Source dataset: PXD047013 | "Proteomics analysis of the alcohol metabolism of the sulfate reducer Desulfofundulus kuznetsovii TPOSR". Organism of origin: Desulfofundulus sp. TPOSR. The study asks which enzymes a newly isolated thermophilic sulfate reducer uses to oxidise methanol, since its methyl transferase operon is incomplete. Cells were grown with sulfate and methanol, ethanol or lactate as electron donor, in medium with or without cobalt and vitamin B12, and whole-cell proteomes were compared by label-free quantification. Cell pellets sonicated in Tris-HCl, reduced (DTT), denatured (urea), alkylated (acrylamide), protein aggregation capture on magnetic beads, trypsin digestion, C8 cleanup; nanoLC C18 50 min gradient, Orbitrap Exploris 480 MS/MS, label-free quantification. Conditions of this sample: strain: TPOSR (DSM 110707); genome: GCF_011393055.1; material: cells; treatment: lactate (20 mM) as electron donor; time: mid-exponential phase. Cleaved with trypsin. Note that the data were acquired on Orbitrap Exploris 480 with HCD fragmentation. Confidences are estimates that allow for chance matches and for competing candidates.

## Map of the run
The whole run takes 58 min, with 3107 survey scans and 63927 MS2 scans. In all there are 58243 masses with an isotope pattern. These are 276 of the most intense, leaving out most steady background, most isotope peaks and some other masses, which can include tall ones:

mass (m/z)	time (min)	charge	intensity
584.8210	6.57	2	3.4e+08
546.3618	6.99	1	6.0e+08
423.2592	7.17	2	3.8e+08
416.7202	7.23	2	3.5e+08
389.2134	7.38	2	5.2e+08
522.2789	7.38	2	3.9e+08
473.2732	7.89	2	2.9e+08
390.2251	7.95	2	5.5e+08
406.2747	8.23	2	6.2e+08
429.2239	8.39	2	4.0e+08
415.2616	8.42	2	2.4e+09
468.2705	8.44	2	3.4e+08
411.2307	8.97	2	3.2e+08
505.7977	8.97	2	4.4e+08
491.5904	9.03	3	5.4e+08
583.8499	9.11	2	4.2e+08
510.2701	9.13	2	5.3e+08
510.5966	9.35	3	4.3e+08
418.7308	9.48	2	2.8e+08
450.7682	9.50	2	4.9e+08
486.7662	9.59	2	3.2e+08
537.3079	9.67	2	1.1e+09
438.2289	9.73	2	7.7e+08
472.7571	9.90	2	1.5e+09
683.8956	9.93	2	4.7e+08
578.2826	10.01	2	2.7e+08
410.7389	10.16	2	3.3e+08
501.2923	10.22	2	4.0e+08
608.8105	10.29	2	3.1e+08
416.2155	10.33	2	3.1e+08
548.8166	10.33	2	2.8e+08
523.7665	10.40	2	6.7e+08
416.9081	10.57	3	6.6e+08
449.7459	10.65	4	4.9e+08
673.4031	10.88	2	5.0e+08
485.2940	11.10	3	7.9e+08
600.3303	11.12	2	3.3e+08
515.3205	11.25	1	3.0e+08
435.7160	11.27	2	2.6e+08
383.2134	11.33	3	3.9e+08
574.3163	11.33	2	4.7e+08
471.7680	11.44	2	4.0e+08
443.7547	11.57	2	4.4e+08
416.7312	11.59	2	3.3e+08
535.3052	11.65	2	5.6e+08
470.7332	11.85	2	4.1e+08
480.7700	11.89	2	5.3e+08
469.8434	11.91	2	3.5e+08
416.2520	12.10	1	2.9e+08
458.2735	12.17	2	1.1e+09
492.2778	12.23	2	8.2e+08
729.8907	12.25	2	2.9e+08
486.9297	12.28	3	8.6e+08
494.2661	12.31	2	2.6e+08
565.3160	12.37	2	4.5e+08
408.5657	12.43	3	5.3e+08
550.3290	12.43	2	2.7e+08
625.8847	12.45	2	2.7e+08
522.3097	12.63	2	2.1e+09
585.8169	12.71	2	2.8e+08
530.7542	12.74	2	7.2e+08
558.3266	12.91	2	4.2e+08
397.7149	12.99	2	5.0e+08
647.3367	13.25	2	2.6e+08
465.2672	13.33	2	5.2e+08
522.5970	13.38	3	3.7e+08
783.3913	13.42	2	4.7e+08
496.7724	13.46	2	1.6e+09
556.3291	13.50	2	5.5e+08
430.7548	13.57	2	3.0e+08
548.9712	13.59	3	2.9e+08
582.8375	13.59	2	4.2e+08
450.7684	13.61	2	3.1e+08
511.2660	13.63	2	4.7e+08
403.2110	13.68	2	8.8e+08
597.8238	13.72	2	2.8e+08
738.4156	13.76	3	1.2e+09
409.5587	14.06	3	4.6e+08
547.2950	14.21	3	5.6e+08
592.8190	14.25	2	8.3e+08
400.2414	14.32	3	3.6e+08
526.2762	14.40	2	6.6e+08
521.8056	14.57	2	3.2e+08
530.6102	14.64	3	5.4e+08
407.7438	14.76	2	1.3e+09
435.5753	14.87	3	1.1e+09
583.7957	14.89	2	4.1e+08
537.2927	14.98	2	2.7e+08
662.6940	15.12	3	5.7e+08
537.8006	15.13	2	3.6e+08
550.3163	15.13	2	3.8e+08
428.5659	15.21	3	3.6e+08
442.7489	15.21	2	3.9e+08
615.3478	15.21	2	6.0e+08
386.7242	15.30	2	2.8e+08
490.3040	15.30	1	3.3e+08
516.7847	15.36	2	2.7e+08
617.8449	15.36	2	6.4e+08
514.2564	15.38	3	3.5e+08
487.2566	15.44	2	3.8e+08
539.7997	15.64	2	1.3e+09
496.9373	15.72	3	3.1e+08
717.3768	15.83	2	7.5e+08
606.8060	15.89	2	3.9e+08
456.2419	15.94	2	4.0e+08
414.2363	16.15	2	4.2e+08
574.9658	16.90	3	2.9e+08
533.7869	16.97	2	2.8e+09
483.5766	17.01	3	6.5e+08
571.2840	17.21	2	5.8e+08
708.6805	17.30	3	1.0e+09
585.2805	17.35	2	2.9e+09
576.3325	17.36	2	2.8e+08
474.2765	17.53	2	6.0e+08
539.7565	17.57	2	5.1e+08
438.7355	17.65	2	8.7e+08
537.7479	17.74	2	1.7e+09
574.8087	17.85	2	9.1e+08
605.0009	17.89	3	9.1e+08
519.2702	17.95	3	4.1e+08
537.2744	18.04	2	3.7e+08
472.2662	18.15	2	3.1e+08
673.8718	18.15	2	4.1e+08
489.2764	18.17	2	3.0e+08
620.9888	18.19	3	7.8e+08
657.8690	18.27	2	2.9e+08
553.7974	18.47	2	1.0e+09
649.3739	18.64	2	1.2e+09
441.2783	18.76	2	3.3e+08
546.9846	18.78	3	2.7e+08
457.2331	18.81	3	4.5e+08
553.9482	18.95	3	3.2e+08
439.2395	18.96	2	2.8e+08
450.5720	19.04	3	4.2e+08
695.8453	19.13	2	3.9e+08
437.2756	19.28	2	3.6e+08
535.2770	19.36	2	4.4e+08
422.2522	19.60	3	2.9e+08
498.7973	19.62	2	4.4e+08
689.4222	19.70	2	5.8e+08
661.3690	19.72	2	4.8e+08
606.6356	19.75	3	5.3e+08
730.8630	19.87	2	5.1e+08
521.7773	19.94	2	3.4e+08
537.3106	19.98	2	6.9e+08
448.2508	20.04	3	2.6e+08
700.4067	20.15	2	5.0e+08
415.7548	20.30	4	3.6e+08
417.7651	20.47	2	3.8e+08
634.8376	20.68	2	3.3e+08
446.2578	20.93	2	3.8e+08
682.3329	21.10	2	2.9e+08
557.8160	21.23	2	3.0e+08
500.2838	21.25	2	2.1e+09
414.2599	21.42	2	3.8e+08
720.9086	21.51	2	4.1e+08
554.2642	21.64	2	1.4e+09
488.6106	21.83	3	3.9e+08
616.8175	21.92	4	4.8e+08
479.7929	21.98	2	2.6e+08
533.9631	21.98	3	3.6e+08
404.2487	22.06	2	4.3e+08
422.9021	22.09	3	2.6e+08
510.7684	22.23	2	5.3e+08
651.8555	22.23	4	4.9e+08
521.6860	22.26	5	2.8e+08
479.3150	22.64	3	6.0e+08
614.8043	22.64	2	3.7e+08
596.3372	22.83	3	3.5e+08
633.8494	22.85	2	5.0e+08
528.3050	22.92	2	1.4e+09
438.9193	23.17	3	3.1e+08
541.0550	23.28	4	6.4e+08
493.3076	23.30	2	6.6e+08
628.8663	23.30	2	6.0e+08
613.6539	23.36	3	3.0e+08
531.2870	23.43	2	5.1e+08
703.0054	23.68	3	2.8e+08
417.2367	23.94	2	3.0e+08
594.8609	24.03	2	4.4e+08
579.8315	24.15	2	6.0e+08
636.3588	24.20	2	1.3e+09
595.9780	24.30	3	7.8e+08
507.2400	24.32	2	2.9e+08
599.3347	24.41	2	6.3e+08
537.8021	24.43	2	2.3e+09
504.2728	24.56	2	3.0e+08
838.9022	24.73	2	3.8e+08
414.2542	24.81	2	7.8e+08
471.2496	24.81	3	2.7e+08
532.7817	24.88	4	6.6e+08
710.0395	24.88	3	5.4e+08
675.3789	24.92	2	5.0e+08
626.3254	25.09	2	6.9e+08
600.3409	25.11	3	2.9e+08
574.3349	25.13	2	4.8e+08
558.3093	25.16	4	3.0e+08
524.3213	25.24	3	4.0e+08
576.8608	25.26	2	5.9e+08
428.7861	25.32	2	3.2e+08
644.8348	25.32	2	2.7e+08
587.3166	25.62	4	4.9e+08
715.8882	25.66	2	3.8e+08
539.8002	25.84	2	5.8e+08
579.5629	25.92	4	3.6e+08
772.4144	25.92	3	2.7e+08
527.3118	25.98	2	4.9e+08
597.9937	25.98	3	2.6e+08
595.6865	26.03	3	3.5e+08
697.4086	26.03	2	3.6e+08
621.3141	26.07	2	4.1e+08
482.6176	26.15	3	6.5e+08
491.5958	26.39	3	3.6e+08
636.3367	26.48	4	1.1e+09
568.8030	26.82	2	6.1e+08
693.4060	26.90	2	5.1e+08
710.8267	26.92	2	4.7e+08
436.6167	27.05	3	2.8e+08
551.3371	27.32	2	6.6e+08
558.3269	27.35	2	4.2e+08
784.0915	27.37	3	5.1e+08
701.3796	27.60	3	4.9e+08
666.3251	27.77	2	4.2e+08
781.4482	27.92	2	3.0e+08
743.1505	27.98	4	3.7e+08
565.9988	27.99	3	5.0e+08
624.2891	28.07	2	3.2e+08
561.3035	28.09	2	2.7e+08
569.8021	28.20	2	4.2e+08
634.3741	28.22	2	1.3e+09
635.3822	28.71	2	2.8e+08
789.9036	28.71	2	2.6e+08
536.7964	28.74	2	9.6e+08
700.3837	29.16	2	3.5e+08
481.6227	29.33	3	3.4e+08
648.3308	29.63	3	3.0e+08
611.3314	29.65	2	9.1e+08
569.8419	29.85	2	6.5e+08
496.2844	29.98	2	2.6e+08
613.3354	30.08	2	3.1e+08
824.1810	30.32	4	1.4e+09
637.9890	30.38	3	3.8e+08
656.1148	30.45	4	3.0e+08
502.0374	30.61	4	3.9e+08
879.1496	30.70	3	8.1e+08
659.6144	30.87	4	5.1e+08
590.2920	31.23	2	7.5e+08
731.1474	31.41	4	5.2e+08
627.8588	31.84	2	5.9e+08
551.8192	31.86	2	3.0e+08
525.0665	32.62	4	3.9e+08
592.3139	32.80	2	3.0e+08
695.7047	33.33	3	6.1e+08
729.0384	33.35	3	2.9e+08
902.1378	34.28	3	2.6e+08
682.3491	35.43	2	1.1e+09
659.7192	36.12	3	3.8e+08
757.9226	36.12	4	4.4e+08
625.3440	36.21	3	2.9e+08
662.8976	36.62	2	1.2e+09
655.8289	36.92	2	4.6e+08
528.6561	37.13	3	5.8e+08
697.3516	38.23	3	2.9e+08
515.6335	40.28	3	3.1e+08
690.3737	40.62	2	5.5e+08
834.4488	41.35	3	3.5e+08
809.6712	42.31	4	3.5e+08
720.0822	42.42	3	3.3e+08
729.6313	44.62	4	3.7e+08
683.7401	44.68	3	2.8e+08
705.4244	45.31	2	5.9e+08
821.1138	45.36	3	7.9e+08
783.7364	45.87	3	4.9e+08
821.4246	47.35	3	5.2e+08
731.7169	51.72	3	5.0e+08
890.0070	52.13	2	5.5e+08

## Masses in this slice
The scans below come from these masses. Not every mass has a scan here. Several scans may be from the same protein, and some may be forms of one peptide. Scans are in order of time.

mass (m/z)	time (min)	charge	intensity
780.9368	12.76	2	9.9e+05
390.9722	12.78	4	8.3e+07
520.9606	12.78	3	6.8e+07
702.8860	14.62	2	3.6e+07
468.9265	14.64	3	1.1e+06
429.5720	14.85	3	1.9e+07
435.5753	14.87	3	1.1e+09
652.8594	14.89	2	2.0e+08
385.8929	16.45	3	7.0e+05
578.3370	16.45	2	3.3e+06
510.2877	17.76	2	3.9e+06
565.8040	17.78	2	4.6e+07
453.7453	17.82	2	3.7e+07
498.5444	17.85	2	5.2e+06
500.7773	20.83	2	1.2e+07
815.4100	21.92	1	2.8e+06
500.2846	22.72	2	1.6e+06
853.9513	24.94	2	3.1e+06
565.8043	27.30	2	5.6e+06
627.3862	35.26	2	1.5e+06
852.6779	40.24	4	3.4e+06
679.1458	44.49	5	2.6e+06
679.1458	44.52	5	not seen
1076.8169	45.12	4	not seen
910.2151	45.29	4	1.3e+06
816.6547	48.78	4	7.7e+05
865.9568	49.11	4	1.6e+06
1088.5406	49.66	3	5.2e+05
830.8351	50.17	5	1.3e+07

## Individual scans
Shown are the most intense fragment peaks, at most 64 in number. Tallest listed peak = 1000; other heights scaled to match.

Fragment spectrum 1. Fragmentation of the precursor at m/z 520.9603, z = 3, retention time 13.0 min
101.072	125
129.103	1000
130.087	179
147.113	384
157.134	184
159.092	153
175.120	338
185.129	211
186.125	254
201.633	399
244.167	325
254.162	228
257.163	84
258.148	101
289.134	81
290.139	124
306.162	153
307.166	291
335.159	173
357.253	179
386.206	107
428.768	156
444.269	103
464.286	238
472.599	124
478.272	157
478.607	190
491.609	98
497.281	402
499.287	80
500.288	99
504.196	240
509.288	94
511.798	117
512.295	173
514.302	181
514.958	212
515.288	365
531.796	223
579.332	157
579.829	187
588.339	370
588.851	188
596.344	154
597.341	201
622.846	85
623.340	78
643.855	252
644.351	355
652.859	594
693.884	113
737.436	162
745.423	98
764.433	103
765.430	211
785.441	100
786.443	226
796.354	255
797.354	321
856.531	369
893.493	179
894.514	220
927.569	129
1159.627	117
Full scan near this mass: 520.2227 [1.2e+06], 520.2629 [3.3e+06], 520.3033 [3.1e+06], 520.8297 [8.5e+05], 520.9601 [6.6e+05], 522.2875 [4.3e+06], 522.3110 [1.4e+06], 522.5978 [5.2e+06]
Peak assignments:
a2 101.072
y1 175.120
y3^2 201.633
b3 257.163
b4 386.206
y11^3 478.272
y11^3 iso1 478.607
y12^3 497.281
b5 499.287
p-H2O^3 514.958
p-NH3^3 515.288
y8^2 531.796
y9-H2O^2 579.332
y9-NH3^2 579.829
y9^2 588.339
y10-H2O^2 643.855
y10-NH3^2 644.351
y10^2 652.859
b12^2 693.884
y12^2 745.423
b10 1159.627
Possible identities: {"AGKEIIFREDARR": 0.99}

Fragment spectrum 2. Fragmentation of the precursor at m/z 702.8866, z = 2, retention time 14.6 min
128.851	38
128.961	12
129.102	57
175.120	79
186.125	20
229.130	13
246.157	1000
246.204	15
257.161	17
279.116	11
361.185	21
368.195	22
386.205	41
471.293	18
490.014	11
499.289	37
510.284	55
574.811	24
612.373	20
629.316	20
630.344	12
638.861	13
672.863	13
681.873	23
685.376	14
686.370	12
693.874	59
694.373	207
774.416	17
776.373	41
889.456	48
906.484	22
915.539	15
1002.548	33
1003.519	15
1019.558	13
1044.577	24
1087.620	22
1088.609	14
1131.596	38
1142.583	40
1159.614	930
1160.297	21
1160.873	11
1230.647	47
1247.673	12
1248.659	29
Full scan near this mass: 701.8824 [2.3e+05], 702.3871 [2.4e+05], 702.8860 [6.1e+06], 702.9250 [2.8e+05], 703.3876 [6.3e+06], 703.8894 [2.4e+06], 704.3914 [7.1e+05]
Relative to scan 1, the neutral mass is about 156.10 Da lighter. The peaks in common include that scan's b3, b4, b5, b10 and y1. Moved by the same mass, divided by the ion's charge: scan 1's y9^2 to 510.284 (y8^2 here), y10^2 to 574.811 (y9^2 here).
Peak assignments:
y1 175.120
GK internal 186.125
y2-NH3 229.130
y2 246.157
b3 257.161
y3 361.185
b4-H2O 368.195
b4 386.205
a5 471.293
b5 499.289
y8^2 510.284
y9^2 574.811
b6 612.373
y10-NH3^2 630.344
y10^2 638.861
p-H2O^2 693.874
p-NH3^2 694.373
y6-NH3 776.373
y7-NH3 889.456
y7 906.484
b8 915.539
y8-NH3 1002.548
y8 1019.558
b9 1044.577
y9-NH3 1131.596
b10-NH3 1142.583
b10 1159.614
b11 1230.647
Possible identities: {"AGKEIIFREDAR": 0.99}

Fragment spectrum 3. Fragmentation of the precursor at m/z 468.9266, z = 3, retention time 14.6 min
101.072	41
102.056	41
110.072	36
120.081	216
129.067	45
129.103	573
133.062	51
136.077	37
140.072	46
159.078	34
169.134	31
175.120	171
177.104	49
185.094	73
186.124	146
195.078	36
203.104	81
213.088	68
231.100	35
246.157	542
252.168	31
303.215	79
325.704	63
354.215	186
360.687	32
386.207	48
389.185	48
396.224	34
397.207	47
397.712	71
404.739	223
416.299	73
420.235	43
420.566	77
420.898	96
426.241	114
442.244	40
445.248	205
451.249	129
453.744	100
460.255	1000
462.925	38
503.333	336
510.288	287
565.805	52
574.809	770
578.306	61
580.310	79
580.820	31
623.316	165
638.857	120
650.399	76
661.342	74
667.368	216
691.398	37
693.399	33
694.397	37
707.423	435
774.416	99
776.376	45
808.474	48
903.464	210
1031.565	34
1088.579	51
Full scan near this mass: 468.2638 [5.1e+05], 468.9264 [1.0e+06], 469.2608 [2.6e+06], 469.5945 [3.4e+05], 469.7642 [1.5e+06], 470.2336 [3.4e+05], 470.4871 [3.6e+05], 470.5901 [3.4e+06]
The same neutral mass as scan 2, at another charge and at about the same time. Recurring here: that scan's b4, y1, y2, y8^2, y9^2 and y10^2.
Peak assignments:
a2 101.072
E immonium 102.056
F immonium 120.081
b2 129.067
y1 175.120
b4-NH3^2 185.094
y2 246.157
b4 386.207
y6^2 397.207
y10^3 426.241
y11^3 445.248
y7^2 453.744
p-H2O^3 462.925
y8^2 510.288
y9-H2O^2 565.805
y9^2 574.809
b10^2 580.310
y10^2 638.857
y11^2 667.368
y6-NH3 776.376
Possible identities: {"AGKEIIFREDAR": 0.99}

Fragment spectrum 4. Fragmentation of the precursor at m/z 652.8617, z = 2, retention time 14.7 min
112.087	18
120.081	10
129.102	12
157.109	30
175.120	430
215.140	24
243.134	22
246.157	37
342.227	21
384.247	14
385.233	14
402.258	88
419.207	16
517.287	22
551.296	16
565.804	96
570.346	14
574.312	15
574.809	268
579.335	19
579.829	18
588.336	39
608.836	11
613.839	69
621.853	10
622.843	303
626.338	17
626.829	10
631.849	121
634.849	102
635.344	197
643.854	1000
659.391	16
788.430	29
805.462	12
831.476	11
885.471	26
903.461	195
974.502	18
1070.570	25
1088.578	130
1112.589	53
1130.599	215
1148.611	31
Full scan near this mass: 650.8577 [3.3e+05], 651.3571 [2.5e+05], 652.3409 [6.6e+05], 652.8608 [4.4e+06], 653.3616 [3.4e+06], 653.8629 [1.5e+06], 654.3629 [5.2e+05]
Against scan 1, the neutral mass is about 256.15 Da lighter. The peaks in common include scan 1's y1 and y9^2. Moved by the same mass, divided by the ion's charge: that scan's b5 to 243.134 (b2 here), b10 to 903.461 (b7 here), b12^2 to 565.804 (b9^2 here).
Peak assignments:
R-NH3 immonium 112.087
F immonium 120.081
y1-H2O 157.109
y1 175.120
a2 215.140
b2 243.134
y3-H2O 384.247
y3-NH3 385.233
y3 402.258
y4 517.287
b9^2 565.804
y9-H2O^2 579.335
y9-NH3^2 579.829
y9^2 588.336
p-H2O^2 643.854
b5 659.391
b6 788.430
b7 903.461
b8 974.502
b9-H2O 1112.589
b9 1130.599
Possible identities: {"EIIFREDARR": 0.99}

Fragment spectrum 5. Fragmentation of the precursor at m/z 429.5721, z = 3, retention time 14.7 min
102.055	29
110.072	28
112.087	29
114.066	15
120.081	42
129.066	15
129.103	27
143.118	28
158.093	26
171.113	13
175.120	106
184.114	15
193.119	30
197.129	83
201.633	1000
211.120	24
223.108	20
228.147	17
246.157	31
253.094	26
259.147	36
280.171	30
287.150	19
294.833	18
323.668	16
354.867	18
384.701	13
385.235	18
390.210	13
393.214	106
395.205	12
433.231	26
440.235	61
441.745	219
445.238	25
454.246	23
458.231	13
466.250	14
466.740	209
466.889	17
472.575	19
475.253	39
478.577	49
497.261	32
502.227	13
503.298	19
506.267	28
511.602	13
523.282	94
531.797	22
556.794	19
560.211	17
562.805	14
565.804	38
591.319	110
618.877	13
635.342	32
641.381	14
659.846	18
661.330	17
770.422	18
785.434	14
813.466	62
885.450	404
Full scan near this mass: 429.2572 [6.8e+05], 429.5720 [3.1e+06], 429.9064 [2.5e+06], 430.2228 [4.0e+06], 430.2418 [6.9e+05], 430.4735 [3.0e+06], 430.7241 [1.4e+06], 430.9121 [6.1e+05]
Compared with scan 4, this peptide measures about 18.01 Da lighter. Recurring here: scan 4's y1. Shifted by that mass, divided by the ion's charge: that scan's b5 to 641.381, b6 to 770.422, b7 to 885.450, b9^2 to 556.794.
Peak assignments:
E immonium 102.055
R-NH3 immonium 112.087
F immonium 120.081
y1-NH3 158.093
y1 175.120
y3-NH3^2 193.119
a2 197.129
y3^2 201.633
AR internal 228.147
y4^2 259.147
y5^2 323.668
y8^3 354.867
y3-NH3 385.235
y7-H2O^2 466.250
y7-NH3^2 466.740
y7^2 475.253
y8-NH3^2 523.282
y8^2 531.797
b9^2 556.794
b5 641.381
b6 770.422
b7 885.450
Possible identities: {"(pyro)-EIIFREDARR": 0.70}

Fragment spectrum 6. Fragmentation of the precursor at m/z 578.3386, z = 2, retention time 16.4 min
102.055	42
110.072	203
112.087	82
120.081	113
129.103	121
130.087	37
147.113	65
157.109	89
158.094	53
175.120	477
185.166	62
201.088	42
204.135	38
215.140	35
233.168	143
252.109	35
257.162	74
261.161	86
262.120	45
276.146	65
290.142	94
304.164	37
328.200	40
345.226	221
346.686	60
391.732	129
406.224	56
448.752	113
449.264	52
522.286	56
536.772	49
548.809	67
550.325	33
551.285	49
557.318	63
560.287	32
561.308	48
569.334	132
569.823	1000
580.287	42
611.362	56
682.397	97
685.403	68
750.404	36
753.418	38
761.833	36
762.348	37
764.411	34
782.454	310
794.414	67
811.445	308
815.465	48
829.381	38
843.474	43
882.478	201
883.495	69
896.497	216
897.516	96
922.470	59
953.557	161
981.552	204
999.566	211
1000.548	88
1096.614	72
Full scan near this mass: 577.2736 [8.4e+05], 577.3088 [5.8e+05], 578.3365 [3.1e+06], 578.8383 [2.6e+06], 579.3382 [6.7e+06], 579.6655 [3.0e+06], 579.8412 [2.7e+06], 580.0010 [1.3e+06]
Peak assignments:
E immonium 102.055
R-NH3 immonium 112.087
y1-H2O 157.109
y1-NH3 158.094
y1 175.120
AE internal 201.088
y2-NH3 257.162
y3-NH3 328.200
y3 345.226
b8^2 406.224
p-H2O^2 569.334
p-NH3^2 569.823
b6 611.362
b7 682.397
b8-NH3 794.414
b8 811.445
y8 843.474
b9 882.478
a10 953.557
b10 981.552
y10 999.566
Possible identities: {"RGVNALAEAVR": 0.99}

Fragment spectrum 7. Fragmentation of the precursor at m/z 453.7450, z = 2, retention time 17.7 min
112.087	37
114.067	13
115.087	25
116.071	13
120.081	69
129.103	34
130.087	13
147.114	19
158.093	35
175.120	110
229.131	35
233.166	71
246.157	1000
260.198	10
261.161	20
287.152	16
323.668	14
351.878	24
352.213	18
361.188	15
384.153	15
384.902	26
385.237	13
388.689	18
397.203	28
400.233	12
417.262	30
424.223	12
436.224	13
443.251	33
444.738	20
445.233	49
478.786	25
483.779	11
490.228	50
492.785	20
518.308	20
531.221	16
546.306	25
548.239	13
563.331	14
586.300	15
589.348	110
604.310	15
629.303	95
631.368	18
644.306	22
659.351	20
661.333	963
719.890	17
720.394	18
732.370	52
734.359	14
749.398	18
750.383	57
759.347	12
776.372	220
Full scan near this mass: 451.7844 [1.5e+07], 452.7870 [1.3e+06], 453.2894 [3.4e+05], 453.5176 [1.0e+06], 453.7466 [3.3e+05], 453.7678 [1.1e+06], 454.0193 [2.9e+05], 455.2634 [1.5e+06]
Relative to scan 4, the neutral mass is about 398.23 Da lighter. Recurring here: scan 4's y1. Shifted by that mass: scan 4's b5 to 261.161 (b2 here), b9 to 732.370 (b6 here).
Peak assignments:
R-NH3 immonium 112.087
F immonium 120.081
y1-NH3 158.093
y1 175.120
y2-NH3 229.131
a2 233.166
y2 246.157
b2 261.161
y5^2 323.668
y3 361.188
y6-NH3^2 388.689
y6^2 397.203
b3-NH3 400.233
b3 417.262
p-H2O^2 444.738
p-NH3^2 445.233
y4 490.228
a4 518.308
b4 546.306
y5-NH3 629.303
b5-NH3 644.306
b5 661.333
b6 732.370
y6-NH3 776.372
Possible identities: {"IFREDAR": 0.99}

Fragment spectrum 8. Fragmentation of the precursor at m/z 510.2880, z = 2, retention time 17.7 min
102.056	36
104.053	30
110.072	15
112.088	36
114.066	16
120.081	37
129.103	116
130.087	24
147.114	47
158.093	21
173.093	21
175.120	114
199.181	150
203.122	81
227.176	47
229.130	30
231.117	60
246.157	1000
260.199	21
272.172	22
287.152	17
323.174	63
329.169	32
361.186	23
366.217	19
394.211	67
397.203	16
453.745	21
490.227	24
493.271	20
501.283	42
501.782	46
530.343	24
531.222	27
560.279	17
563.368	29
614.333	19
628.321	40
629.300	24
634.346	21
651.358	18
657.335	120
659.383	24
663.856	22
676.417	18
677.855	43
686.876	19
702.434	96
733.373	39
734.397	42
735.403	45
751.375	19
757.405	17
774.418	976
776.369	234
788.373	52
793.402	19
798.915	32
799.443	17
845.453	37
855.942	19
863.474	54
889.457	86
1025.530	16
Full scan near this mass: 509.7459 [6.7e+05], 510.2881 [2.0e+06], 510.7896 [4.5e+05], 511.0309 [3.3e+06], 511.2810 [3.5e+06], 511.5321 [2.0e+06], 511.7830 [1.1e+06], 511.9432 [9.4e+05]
Relative to scan 7, this peptide measures about 113.09 Da heavier. Shared peaks include that scan's y1, y2, y3, y4 and y6^2. Moved by the same mass: scan 7's b3 to 530.343 (b4 here), b4 to 659.383 (b5 here), b5 to 774.418 (b6 here), b6 to 845.453 (b7 here).
Peak assignments:
E immonium 102.056
R-NH3 immonium 112.088
F immonium 120.081
y1-NH3 158.093
y1 175.120
a2 199.181
b2 227.176
y2-NH3 229.130
y2 246.157
y3 361.186
y6^2 397.203
y7^2 453.745
y4 490.227
p-H2O^2 501.283
p-H2O^2 iso1 501.782
b4 530.343
y5-H2O 628.321
y5-NH3 629.300
b5 659.383
b6 774.418
y6-NH3 776.369
y6 793.402
b7 845.453
y7-NH3 889.457
Possible identities: {"IIFREDAR": 0.99}

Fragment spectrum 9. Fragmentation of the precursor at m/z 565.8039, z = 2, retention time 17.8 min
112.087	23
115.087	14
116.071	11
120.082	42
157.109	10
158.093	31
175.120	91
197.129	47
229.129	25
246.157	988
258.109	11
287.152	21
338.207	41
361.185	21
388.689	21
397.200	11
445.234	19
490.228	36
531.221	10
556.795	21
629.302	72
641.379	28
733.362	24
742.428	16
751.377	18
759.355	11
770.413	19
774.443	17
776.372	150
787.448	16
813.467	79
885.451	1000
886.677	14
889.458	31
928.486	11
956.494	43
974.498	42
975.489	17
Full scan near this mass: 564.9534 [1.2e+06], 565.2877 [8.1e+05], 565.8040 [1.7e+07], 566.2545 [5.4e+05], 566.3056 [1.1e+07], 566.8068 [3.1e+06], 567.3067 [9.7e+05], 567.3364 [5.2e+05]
Compared with scan 8, this peptide measures about 111.03 Da heavier. The two peak together, so the shorter may have broken off the longer in the ion source. The peaks in common include scan 8's y1, y2, y3, y4 and y6^2. Shifted by that mass: scan 8's b2 to 338.207 (b3 here), b4 to 641.379 (b5 here), b6 to 885.451 (b7 here), b7 to 956.494 (b8 here).
Peak assignments:
R-NH3 immonium 112.087
F immonium 120.082
y1-H2O 157.109
y1-NH3 158.093
y1 175.120
a2 197.129
y2-NH3 229.129
y2 246.157
b3 338.207
y3 361.185
y6-NH3^2 388.689
y6^2 397.200
y7-NH3^2 445.234
y4 490.228
p-H2O^2 556.795
y5-NH3 629.302
b5 641.379
y6-NH3 776.372
b7 885.451
y7-NH3 889.458
b8 956.494
Possible identities: {"(pyro)-EIIFREDAR": 0.70}

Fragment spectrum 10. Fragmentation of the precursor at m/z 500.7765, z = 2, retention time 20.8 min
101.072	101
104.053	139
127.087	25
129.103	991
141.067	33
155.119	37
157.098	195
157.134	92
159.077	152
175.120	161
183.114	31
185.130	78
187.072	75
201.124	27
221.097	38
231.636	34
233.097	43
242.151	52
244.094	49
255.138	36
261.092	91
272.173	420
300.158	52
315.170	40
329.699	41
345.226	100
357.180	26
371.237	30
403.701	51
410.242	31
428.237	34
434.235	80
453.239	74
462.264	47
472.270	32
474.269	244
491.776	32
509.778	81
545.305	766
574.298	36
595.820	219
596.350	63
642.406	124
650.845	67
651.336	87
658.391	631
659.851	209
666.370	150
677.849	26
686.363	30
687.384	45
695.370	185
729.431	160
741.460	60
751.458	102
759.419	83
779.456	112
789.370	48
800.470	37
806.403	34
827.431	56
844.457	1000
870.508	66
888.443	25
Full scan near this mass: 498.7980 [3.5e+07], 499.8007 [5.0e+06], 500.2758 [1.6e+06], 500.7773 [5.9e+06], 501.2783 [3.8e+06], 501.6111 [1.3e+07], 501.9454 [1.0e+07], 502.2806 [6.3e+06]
Against scan 6, this peptide measures about 155.12 Da lighter. Shared peaks include scan 6's y1 and y3. Moved by the same mass: scan 6's y10 to 844.457 (y8 here).
Peak assignments:
a2 129.103
b2 157.098
AL-CO internal 157.134
N(deam)A-CO internal 159.077
y1 175.120
AL internal 185.130
N(deam)A internal 187.072
N(deam)AL internal 300.158
y6^2 329.699
y3 345.226
y9^2 472.270
y4 474.269
p-H2O^2 491.776
y5 545.305
y6 658.391
y7 729.431
y8-NH3 827.431
y8 844.457
Possible identities: {"GVN(deam)ALAEAVR": 0.99}

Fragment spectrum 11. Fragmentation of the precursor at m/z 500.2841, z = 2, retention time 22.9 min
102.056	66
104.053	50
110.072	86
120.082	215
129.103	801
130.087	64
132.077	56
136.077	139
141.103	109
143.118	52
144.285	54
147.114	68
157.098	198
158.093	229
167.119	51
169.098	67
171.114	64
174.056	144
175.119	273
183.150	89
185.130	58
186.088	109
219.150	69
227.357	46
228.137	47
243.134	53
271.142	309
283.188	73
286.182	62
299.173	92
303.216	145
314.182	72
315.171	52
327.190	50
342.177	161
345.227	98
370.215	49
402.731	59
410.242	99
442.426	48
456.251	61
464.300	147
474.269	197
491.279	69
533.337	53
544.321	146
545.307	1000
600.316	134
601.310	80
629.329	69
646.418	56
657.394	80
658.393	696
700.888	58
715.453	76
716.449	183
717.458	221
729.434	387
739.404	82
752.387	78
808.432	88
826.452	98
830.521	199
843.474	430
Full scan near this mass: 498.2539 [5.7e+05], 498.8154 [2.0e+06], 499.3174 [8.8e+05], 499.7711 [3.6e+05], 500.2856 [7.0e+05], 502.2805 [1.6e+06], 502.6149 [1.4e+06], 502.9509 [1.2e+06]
Compared with scan 10, this peptide measures about 0.98 Da lighter. Shared peaks include that scan's b2, y1, y3, y4, y5, y6 and y7. Moved by the same mass: that scan's y8 to 843.474.
Peak assignments:
E immonium 102.056
a2 129.103
AV-CO internal 143.118
b2 157.098
y1-NH3 158.093
AV internal 171.114
y1 175.119
AL internal 185.130
NA internal 186.088
b3 271.142
NAL internal 299.173
a4 314.182
b4 342.177
y3 345.227
y4 474.269
p-H2O^2 491.279
y5 545.307
y6 658.393
y7 729.434
b9-NH3 808.432
y8-NH3 826.452
y8 843.474
Possible identities: {"GVNALAEAVR": 0.99}

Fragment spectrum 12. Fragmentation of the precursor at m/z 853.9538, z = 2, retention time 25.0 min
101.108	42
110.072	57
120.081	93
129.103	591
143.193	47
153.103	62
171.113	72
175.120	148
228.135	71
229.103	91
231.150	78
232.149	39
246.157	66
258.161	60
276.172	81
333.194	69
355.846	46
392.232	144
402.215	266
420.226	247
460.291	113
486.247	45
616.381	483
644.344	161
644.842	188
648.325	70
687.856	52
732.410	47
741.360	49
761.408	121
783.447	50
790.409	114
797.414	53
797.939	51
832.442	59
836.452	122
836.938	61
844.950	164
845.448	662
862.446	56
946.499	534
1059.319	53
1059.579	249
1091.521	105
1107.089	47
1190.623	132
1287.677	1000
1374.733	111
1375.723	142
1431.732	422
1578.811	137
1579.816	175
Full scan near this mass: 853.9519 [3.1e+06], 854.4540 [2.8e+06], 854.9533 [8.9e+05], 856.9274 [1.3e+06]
Peak assignments:
a1 101.108
F immonium 120.081
y1 175.120
PM internal 229.103
y2 246.157
b2-H2O 258.161
b2 276.172
b3 333.194
a4 392.232
b4-H2O 402.215
b4 420.226
y4 460.291
y6 616.381
y12^2 644.344
y12^2 iso1 644.842
b6 648.325
y13^2 687.856
b7 761.408
p-H2O^2 844.950
y8 845.448
b8 862.446
y9 946.499
y10 1059.579
b10 1091.521
y11 1190.623
y12 1287.677
y14 1431.732
y15 1578.811
y15 iso1 1579.816
Possible identities: {"KFGSPMITNDGVTIAR": 0.99}

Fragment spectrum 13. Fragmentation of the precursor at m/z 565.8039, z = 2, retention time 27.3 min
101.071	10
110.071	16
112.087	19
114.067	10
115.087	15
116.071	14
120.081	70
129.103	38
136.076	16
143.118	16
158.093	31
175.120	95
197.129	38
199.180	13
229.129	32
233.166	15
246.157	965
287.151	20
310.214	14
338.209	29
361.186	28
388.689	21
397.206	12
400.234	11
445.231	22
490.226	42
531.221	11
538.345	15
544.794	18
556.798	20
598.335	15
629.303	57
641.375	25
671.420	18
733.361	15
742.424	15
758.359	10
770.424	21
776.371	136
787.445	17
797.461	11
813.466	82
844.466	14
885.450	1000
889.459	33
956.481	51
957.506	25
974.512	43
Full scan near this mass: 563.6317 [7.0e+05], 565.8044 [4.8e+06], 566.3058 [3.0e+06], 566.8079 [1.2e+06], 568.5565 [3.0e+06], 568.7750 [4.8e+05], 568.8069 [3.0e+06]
Compared with scan 8, this peptide measures about 111.03 Da heavier. Shared peaks include that scan's y1, y2, y3, y4 and y6^2. Moved by the same mass: that scan's b2 to 338.209 (b3 here), b4 to 641.375 (b5 here), b5 to 770.424 (b6 here), b6 to 885.450 (b7 here), b7 to 956.481 (b8 here).
Peak assignments:
R-NH3 immonium 112.087
F immonium 120.081
y1-NH3 158.093
y1 175.120
a2 197.129
y2-NH3 229.129
y2 246.157
a3 310.214
b3 338.209
y3 361.186
y6-NH3^2 388.689
y6^2 397.206
y7-NH3^2 445.231
y4 490.226
p-H2O^2 556.798
y5-NH3 629.303
b5 641.375
a6 742.424
b6 770.424
y6-NH3 776.371
b7 885.450
y7-NH3 889.459
b8 956.481
Possible identities: {"(pyro)-EIIFREDAR": 0.70}

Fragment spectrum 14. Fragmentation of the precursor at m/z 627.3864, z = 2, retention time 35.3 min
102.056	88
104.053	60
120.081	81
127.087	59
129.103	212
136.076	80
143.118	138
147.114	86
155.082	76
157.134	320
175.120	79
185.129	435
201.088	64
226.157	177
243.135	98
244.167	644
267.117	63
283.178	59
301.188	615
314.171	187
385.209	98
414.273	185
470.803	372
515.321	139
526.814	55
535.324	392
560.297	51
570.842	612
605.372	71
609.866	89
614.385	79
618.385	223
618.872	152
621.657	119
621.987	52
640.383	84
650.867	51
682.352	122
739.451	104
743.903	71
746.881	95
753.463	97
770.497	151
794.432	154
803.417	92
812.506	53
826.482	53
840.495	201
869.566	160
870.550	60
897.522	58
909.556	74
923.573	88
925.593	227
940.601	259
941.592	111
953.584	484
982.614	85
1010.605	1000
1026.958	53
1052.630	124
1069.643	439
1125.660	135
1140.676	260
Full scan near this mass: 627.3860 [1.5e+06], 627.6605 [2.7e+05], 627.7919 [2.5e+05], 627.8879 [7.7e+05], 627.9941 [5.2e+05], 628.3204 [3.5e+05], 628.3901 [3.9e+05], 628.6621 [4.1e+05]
Peak assignments:
E immonium 102.056
GP-CO internal 127.087
y1-H2O 129.103
y1 147.114
GP internal 155.082
a2 157.134
b2 185.129
AE internal 201.088
y2-H2O 226.157
y2 244.167
y3-H2O 283.178
y3 301.188
b3 314.171
b4 385.209
y4 414.273
y9^2 470.803
y5 515.321
y10-NH3^2 526.814
y10^2 535.324
y11^2 570.842
y6 614.385
p-H2O^2 618.385
p-NH3^2 618.872
b6 640.383
b7 739.451
y7-NH3 753.463
y7 770.497
a8 812.506
b8 840.495
y8 869.566
y9-NH3 923.573
a9 925.593
y9 940.601
b9 953.584
a10 982.614
b10 1010.605
y10 1069.643
y11 1140.676
Possible identities: {"LAEAVRVTLGPK": 0.99}

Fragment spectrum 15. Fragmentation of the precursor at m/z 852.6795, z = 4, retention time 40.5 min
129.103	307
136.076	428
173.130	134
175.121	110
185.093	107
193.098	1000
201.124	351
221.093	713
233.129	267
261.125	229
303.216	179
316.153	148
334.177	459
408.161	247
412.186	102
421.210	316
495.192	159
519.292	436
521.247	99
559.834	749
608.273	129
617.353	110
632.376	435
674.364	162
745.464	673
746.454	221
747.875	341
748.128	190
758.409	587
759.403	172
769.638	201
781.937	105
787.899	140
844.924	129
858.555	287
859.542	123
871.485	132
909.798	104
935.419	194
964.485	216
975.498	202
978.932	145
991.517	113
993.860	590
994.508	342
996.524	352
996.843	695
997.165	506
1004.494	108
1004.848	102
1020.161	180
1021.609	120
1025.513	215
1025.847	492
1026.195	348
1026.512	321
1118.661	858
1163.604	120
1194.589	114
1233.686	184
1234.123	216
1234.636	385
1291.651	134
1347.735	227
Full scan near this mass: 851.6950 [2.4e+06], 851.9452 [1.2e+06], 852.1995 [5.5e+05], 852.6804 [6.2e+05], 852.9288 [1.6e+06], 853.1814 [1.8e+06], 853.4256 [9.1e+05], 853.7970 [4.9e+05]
Peak assignments: none made
Possible identities: unassigned

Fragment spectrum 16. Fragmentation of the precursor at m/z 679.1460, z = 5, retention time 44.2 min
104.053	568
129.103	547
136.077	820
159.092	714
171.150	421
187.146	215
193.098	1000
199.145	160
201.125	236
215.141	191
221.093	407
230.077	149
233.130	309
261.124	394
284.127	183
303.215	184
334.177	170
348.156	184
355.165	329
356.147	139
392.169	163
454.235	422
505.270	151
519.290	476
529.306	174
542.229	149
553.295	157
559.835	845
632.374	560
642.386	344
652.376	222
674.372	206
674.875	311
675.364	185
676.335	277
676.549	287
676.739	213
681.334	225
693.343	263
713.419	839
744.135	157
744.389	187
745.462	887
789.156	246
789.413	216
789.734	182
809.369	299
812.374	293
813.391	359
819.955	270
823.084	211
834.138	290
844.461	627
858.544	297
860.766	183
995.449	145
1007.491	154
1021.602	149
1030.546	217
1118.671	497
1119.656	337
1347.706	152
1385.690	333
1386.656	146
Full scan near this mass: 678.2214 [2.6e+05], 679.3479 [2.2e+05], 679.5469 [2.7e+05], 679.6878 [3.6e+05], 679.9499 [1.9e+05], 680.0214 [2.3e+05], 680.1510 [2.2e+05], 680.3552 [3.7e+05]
Peak assignments: none made
Possible identities: not identified

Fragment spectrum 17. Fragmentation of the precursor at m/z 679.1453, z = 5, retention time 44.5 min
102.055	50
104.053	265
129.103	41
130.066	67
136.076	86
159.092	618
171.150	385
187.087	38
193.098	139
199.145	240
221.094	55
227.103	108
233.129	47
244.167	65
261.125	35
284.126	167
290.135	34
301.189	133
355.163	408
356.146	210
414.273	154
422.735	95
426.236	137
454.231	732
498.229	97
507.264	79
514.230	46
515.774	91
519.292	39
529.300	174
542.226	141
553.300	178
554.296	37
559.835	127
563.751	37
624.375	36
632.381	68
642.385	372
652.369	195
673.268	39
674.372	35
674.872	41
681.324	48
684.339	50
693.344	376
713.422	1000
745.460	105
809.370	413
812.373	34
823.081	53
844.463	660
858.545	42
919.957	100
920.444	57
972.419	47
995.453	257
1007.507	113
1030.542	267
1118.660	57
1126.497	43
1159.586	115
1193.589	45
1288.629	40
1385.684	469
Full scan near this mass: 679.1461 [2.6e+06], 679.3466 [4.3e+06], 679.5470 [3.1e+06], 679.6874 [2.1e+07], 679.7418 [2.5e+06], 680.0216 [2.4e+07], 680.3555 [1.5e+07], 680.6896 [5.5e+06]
Peak assignments: none made
Possible identities: not identified

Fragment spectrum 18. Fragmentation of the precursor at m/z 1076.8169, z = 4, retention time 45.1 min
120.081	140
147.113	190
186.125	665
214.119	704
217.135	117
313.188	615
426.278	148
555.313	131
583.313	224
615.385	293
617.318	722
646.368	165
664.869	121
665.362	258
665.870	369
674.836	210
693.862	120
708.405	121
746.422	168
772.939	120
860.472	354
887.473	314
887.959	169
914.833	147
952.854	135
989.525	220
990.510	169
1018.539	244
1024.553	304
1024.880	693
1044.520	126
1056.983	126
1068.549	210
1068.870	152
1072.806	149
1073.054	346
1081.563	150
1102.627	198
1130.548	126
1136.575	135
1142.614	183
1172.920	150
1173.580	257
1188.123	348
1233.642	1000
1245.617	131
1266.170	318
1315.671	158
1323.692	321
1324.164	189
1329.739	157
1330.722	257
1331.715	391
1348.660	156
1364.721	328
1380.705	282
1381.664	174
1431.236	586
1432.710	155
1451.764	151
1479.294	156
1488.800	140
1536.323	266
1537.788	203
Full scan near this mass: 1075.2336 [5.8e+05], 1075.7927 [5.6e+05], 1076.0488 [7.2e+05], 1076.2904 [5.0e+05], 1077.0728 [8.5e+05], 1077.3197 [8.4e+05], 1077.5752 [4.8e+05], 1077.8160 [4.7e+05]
Peak assignments:
F immonium 120.081
y1 147.113
a2 186.125
b2 214.119
b3 313.188
b4 426.278
b5 555.313
y6 615.385
y11^2 617.318
b12^2 665.870
y12^2 674.836
y7 746.422
b14^2 772.939
y8 860.472
b16^2 887.473
b25^3 914.833
y9 989.525
b28^3 1024.553
b28^3 iso1 1024.880
b10 1102.627
y10 1136.575
y21^2 1188.123
y11 1233.642
y23^2 1266.170
y24^2 1323.692
b12 1330.722
b12 iso1 1331.715
y12 1348.660
y25^2 1380.705
y26^2 1431.236
y13-NH3 1432.710
b28^2 1536.323
Possible identities: {"NVVLEKKFGSPMITNDGVTIAREIELTDPFENMGAQLVK": 0.99}

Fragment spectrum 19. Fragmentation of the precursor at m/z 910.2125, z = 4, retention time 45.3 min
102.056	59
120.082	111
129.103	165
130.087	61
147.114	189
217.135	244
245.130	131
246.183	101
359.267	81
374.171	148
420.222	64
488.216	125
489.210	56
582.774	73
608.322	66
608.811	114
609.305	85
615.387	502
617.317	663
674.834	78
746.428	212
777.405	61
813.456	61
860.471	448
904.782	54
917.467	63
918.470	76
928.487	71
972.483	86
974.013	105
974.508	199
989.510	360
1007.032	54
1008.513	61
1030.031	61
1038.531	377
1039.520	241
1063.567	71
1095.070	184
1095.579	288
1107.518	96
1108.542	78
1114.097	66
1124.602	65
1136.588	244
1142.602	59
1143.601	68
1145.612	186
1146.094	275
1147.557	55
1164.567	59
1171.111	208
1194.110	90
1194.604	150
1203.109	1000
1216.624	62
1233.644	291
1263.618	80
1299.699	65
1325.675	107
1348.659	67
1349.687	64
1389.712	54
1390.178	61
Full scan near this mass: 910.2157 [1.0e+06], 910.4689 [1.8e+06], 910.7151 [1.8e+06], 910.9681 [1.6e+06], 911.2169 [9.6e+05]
Against scan 18, this peptide measures about 666.42 Da lighter. The peaks in common include that scan's y7, y8, y9, y10, y11, y11^2, y12 and y12^2. Moved by the same mass, divided by the ion's charge: scan 18's b28^2 to 1203.109 (b22^2 here).
Peak assignments:
E immonium 102.056
F immonium 120.082
y1-H2O 129.103
y1-NH3 130.087
y1 147.114
PF-CO internal 217.135
PF internal 245.130
y2 246.183
y3 359.267
PFE internal 374.171
b4 420.222
PFEN internal 488.216
b11^2 582.774
y11-H2O^2 608.322
y11-NH3^2 608.811
y6 615.387
y11^2 617.317
y12^2 674.834
y7 746.428
b7 777.405
y8 860.471
b17^2 917.467
b9-CH4SO 928.487
y9-NH3 972.483
b18^2 974.013
b18^2 iso1 974.508
y9 989.510
b19-NH3^2 1030.031
b19^2 1038.531
b20^2 1095.070
b20^2 iso1 1095.579
b10 1107.518
y10 1136.588
b21^2 1145.612
b32^3 1164.567
b22-H2O^2 1194.110
b22-NH3^2 1194.604
b22^2 1203.109
y11-NH3 1216.624
y11 1233.644
b12 1263.618
y12 1348.659
b25^2 1389.712
Possible identities: {"KFGSPM(ox)ITNDGVTIAREIELTDPFENMGAQLVK": 0.99}

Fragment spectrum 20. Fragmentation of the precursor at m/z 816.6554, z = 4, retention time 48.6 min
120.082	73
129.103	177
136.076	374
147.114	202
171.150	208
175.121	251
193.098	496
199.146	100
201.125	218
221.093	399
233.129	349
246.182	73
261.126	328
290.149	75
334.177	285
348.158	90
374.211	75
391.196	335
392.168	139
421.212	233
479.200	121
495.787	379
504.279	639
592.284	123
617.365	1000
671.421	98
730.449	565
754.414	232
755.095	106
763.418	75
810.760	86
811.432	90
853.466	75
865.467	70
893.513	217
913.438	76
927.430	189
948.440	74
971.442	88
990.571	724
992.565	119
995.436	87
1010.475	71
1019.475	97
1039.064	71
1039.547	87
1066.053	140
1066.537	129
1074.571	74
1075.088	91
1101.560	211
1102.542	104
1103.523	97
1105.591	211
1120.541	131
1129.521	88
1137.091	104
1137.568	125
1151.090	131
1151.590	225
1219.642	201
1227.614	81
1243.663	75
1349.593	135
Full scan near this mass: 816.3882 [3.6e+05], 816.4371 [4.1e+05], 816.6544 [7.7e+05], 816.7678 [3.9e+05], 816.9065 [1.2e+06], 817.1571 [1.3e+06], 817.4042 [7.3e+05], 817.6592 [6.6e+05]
Peak assignments: none made
Possible identities: no reliable match

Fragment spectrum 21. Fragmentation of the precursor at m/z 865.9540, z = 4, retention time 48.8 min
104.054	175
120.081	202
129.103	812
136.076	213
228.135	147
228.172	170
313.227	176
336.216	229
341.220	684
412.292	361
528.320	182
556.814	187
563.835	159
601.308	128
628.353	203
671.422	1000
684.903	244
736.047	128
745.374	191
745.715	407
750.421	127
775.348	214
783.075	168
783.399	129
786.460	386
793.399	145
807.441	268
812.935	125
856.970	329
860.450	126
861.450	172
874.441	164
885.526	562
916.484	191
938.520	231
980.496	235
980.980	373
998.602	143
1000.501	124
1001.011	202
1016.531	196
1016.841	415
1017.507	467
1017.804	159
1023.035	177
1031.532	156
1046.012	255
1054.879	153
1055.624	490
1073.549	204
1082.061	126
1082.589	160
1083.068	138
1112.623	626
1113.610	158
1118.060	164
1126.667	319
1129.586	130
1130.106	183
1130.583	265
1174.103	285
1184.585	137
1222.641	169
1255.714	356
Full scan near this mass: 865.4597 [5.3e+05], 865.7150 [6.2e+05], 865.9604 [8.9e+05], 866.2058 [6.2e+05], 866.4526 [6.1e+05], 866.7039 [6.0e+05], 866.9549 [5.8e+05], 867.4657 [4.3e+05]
Peak assignments:
M immonium 104.054
F immonium 120.081
Y immonium 136.076
b2 228.172
y6^2 336.216
AGIV internal 341.220
y10^2 528.320
y11^2 563.835
y12^2 628.353
y6 671.422
y13^2 684.903
y14^2 750.421
y22^3 783.075
y7 786.460
b16^2 793.399
y15^2 807.441
y16^2 856.970
p-H2O^4 861.450
y8 885.526
y17^2 938.520
y9 998.602
y19-NH3^2 1023.035
y19^2 1031.532
y10 1055.624
y20-NH3^2 1073.549
y20^2 1082.061
y11 1126.667
y21-H2O^2 1129.586
y21-NH3^2 1130.106
y22^2 1174.103
y23-NH3^2 1222.641
y12 1255.714
Possible identities: {"VKSLPDGVGFNALTGEYVNMIEAGIVDPAKVTR": 0.90}

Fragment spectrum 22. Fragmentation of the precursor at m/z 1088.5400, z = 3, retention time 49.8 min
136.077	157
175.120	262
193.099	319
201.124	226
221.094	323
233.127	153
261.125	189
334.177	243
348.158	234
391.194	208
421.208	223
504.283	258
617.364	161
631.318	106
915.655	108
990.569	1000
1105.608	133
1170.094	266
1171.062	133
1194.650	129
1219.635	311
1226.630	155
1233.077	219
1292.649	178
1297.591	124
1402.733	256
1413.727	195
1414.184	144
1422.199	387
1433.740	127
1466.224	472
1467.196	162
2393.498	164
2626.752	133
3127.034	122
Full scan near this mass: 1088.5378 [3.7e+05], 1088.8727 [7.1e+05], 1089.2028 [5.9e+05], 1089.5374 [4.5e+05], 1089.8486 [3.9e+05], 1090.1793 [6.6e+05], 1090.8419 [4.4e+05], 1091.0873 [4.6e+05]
Peak assignments: none made
Possible identities: not identified

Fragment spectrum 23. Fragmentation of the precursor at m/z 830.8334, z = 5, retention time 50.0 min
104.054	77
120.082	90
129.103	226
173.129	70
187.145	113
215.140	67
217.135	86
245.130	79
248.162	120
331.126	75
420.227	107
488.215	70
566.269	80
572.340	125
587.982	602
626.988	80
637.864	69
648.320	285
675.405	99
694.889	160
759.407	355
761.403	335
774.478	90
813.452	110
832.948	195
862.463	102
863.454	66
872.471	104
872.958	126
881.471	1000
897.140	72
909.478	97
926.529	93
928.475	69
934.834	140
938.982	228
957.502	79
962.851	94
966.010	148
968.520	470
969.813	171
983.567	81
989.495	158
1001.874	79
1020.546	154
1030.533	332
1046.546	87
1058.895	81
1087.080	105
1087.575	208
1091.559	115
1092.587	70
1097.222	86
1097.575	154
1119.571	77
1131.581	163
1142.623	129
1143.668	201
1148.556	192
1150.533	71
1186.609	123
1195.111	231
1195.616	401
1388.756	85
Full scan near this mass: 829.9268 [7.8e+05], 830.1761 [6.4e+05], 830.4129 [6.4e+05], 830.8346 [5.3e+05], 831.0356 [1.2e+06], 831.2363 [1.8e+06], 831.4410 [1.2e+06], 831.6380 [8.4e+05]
Against scan 12, the neutral mass is about 2443.24 Da heavier. Recurring here: that scan's b4, b6, b7 and b8.
Peak assignments:
M immonium 104.054
F immonium 120.082
y1-H2O 129.103
IT-CO internal 187.145
IT internal 215.140
PF-CO internal 217.135
PF internal 245.130
y2 248.162
TND internal 331.126
b4 420.227
PFEN internal 488.215
b11-NH3^2 566.269
y11^2 572.340
y16^3 587.982
y12^2 637.864
b6 648.320
y6 675.405
y13^2 694.889
y14^2 759.407
b7 761.403
y7 774.478
y15^2 832.948
b8 862.463
y16-H2O^2 872.471
y16-NH3^2 872.958
y16^2 881.471
y24^3 897.140
b17^2 909.478
y25^3 934.834
y17^2 938.982
b18-NH3^2 957.502
b18^2 966.010
y26^3 968.520
y18^2 989.495
y28^3 1020.546
b19^2 1030.533
y29^3 1058.895
b20^2 1087.080
b20^2 iso1 1087.575
y11 1143.668
b11 1148.556
b22-NH3^2 1186.609
b22^2 1195.111
b22^2 iso1 1195.616
y13 1388.756
Possible identities: {"KFGSPMITNDGVTIAREIELTDPFENMGAQLVKEVATK": 0.99}

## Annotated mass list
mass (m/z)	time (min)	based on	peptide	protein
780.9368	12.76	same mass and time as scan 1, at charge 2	AGKEIIFREDARR	groEL
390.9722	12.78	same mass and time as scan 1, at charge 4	AGKEIIFREDARR	groEL
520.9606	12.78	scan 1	AGKEIIFREDARR	groEL
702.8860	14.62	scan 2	AGKEIIFREDAR	groEL
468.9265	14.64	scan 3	AGKEIIFREDAR	groEL
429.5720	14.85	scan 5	(pyro)-EIIFREDARR (uncertain)	groEL, if the peptide is right
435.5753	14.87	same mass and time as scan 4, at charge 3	EIIFREDARR	groEL
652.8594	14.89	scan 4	EIIFREDARR	groEL
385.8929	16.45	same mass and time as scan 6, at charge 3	RGVNALAEAVR	groEL
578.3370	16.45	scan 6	RGVNALAEAVR	groEL
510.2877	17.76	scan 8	IIFREDAR	groEL
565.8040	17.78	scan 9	(pyro)-EIIFREDAR (uncertain)	groEL, if the peptide is right
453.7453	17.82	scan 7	IFREDAR	groEL
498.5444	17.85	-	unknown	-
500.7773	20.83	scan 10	GVN(deam)ALAEAVR	groEL
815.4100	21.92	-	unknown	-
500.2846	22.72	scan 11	GVNALAEAVR	groEL
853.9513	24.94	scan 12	KFGSPMITNDGVTIAR	groEL
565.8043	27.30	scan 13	(pyro)-EIIFREDAR (uncertain)	groEL, if the peptide is right
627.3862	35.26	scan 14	LAEAVRVTLGPK	groEL
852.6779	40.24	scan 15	unknown	-
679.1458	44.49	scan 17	unknown	-
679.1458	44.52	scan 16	unknown	-
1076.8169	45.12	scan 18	NVVLEKKFGSPMITNDGVTIAREIELTDPFENMGAQLVK	groEL
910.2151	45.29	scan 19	KFGSPM(ox)ITNDGVTIAREIELTDPFENMGAQLVK	groEL
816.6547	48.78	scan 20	unknown	-
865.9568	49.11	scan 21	VKSLPDGVGFNALTGEYVNMIEAGIVDPAKVTR	a variant or close relative of groEL
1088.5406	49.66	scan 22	unknown	-
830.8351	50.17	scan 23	KFGSPMITNDGVTIAREIELTDPFENMGAQLVKEVATK	groEL

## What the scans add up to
- Scans 1, 2, 3, 4, 6, 7, 8, 10, 11, 12, 14, 18, 19, 21 and 23: 13 peptides of Chaperonin GroEL (groEL, A0A1M6E6S5, Desulfofundulus thermosubterraneus) or of its close relatives. Scans 5, 9 and 13 may belong here too.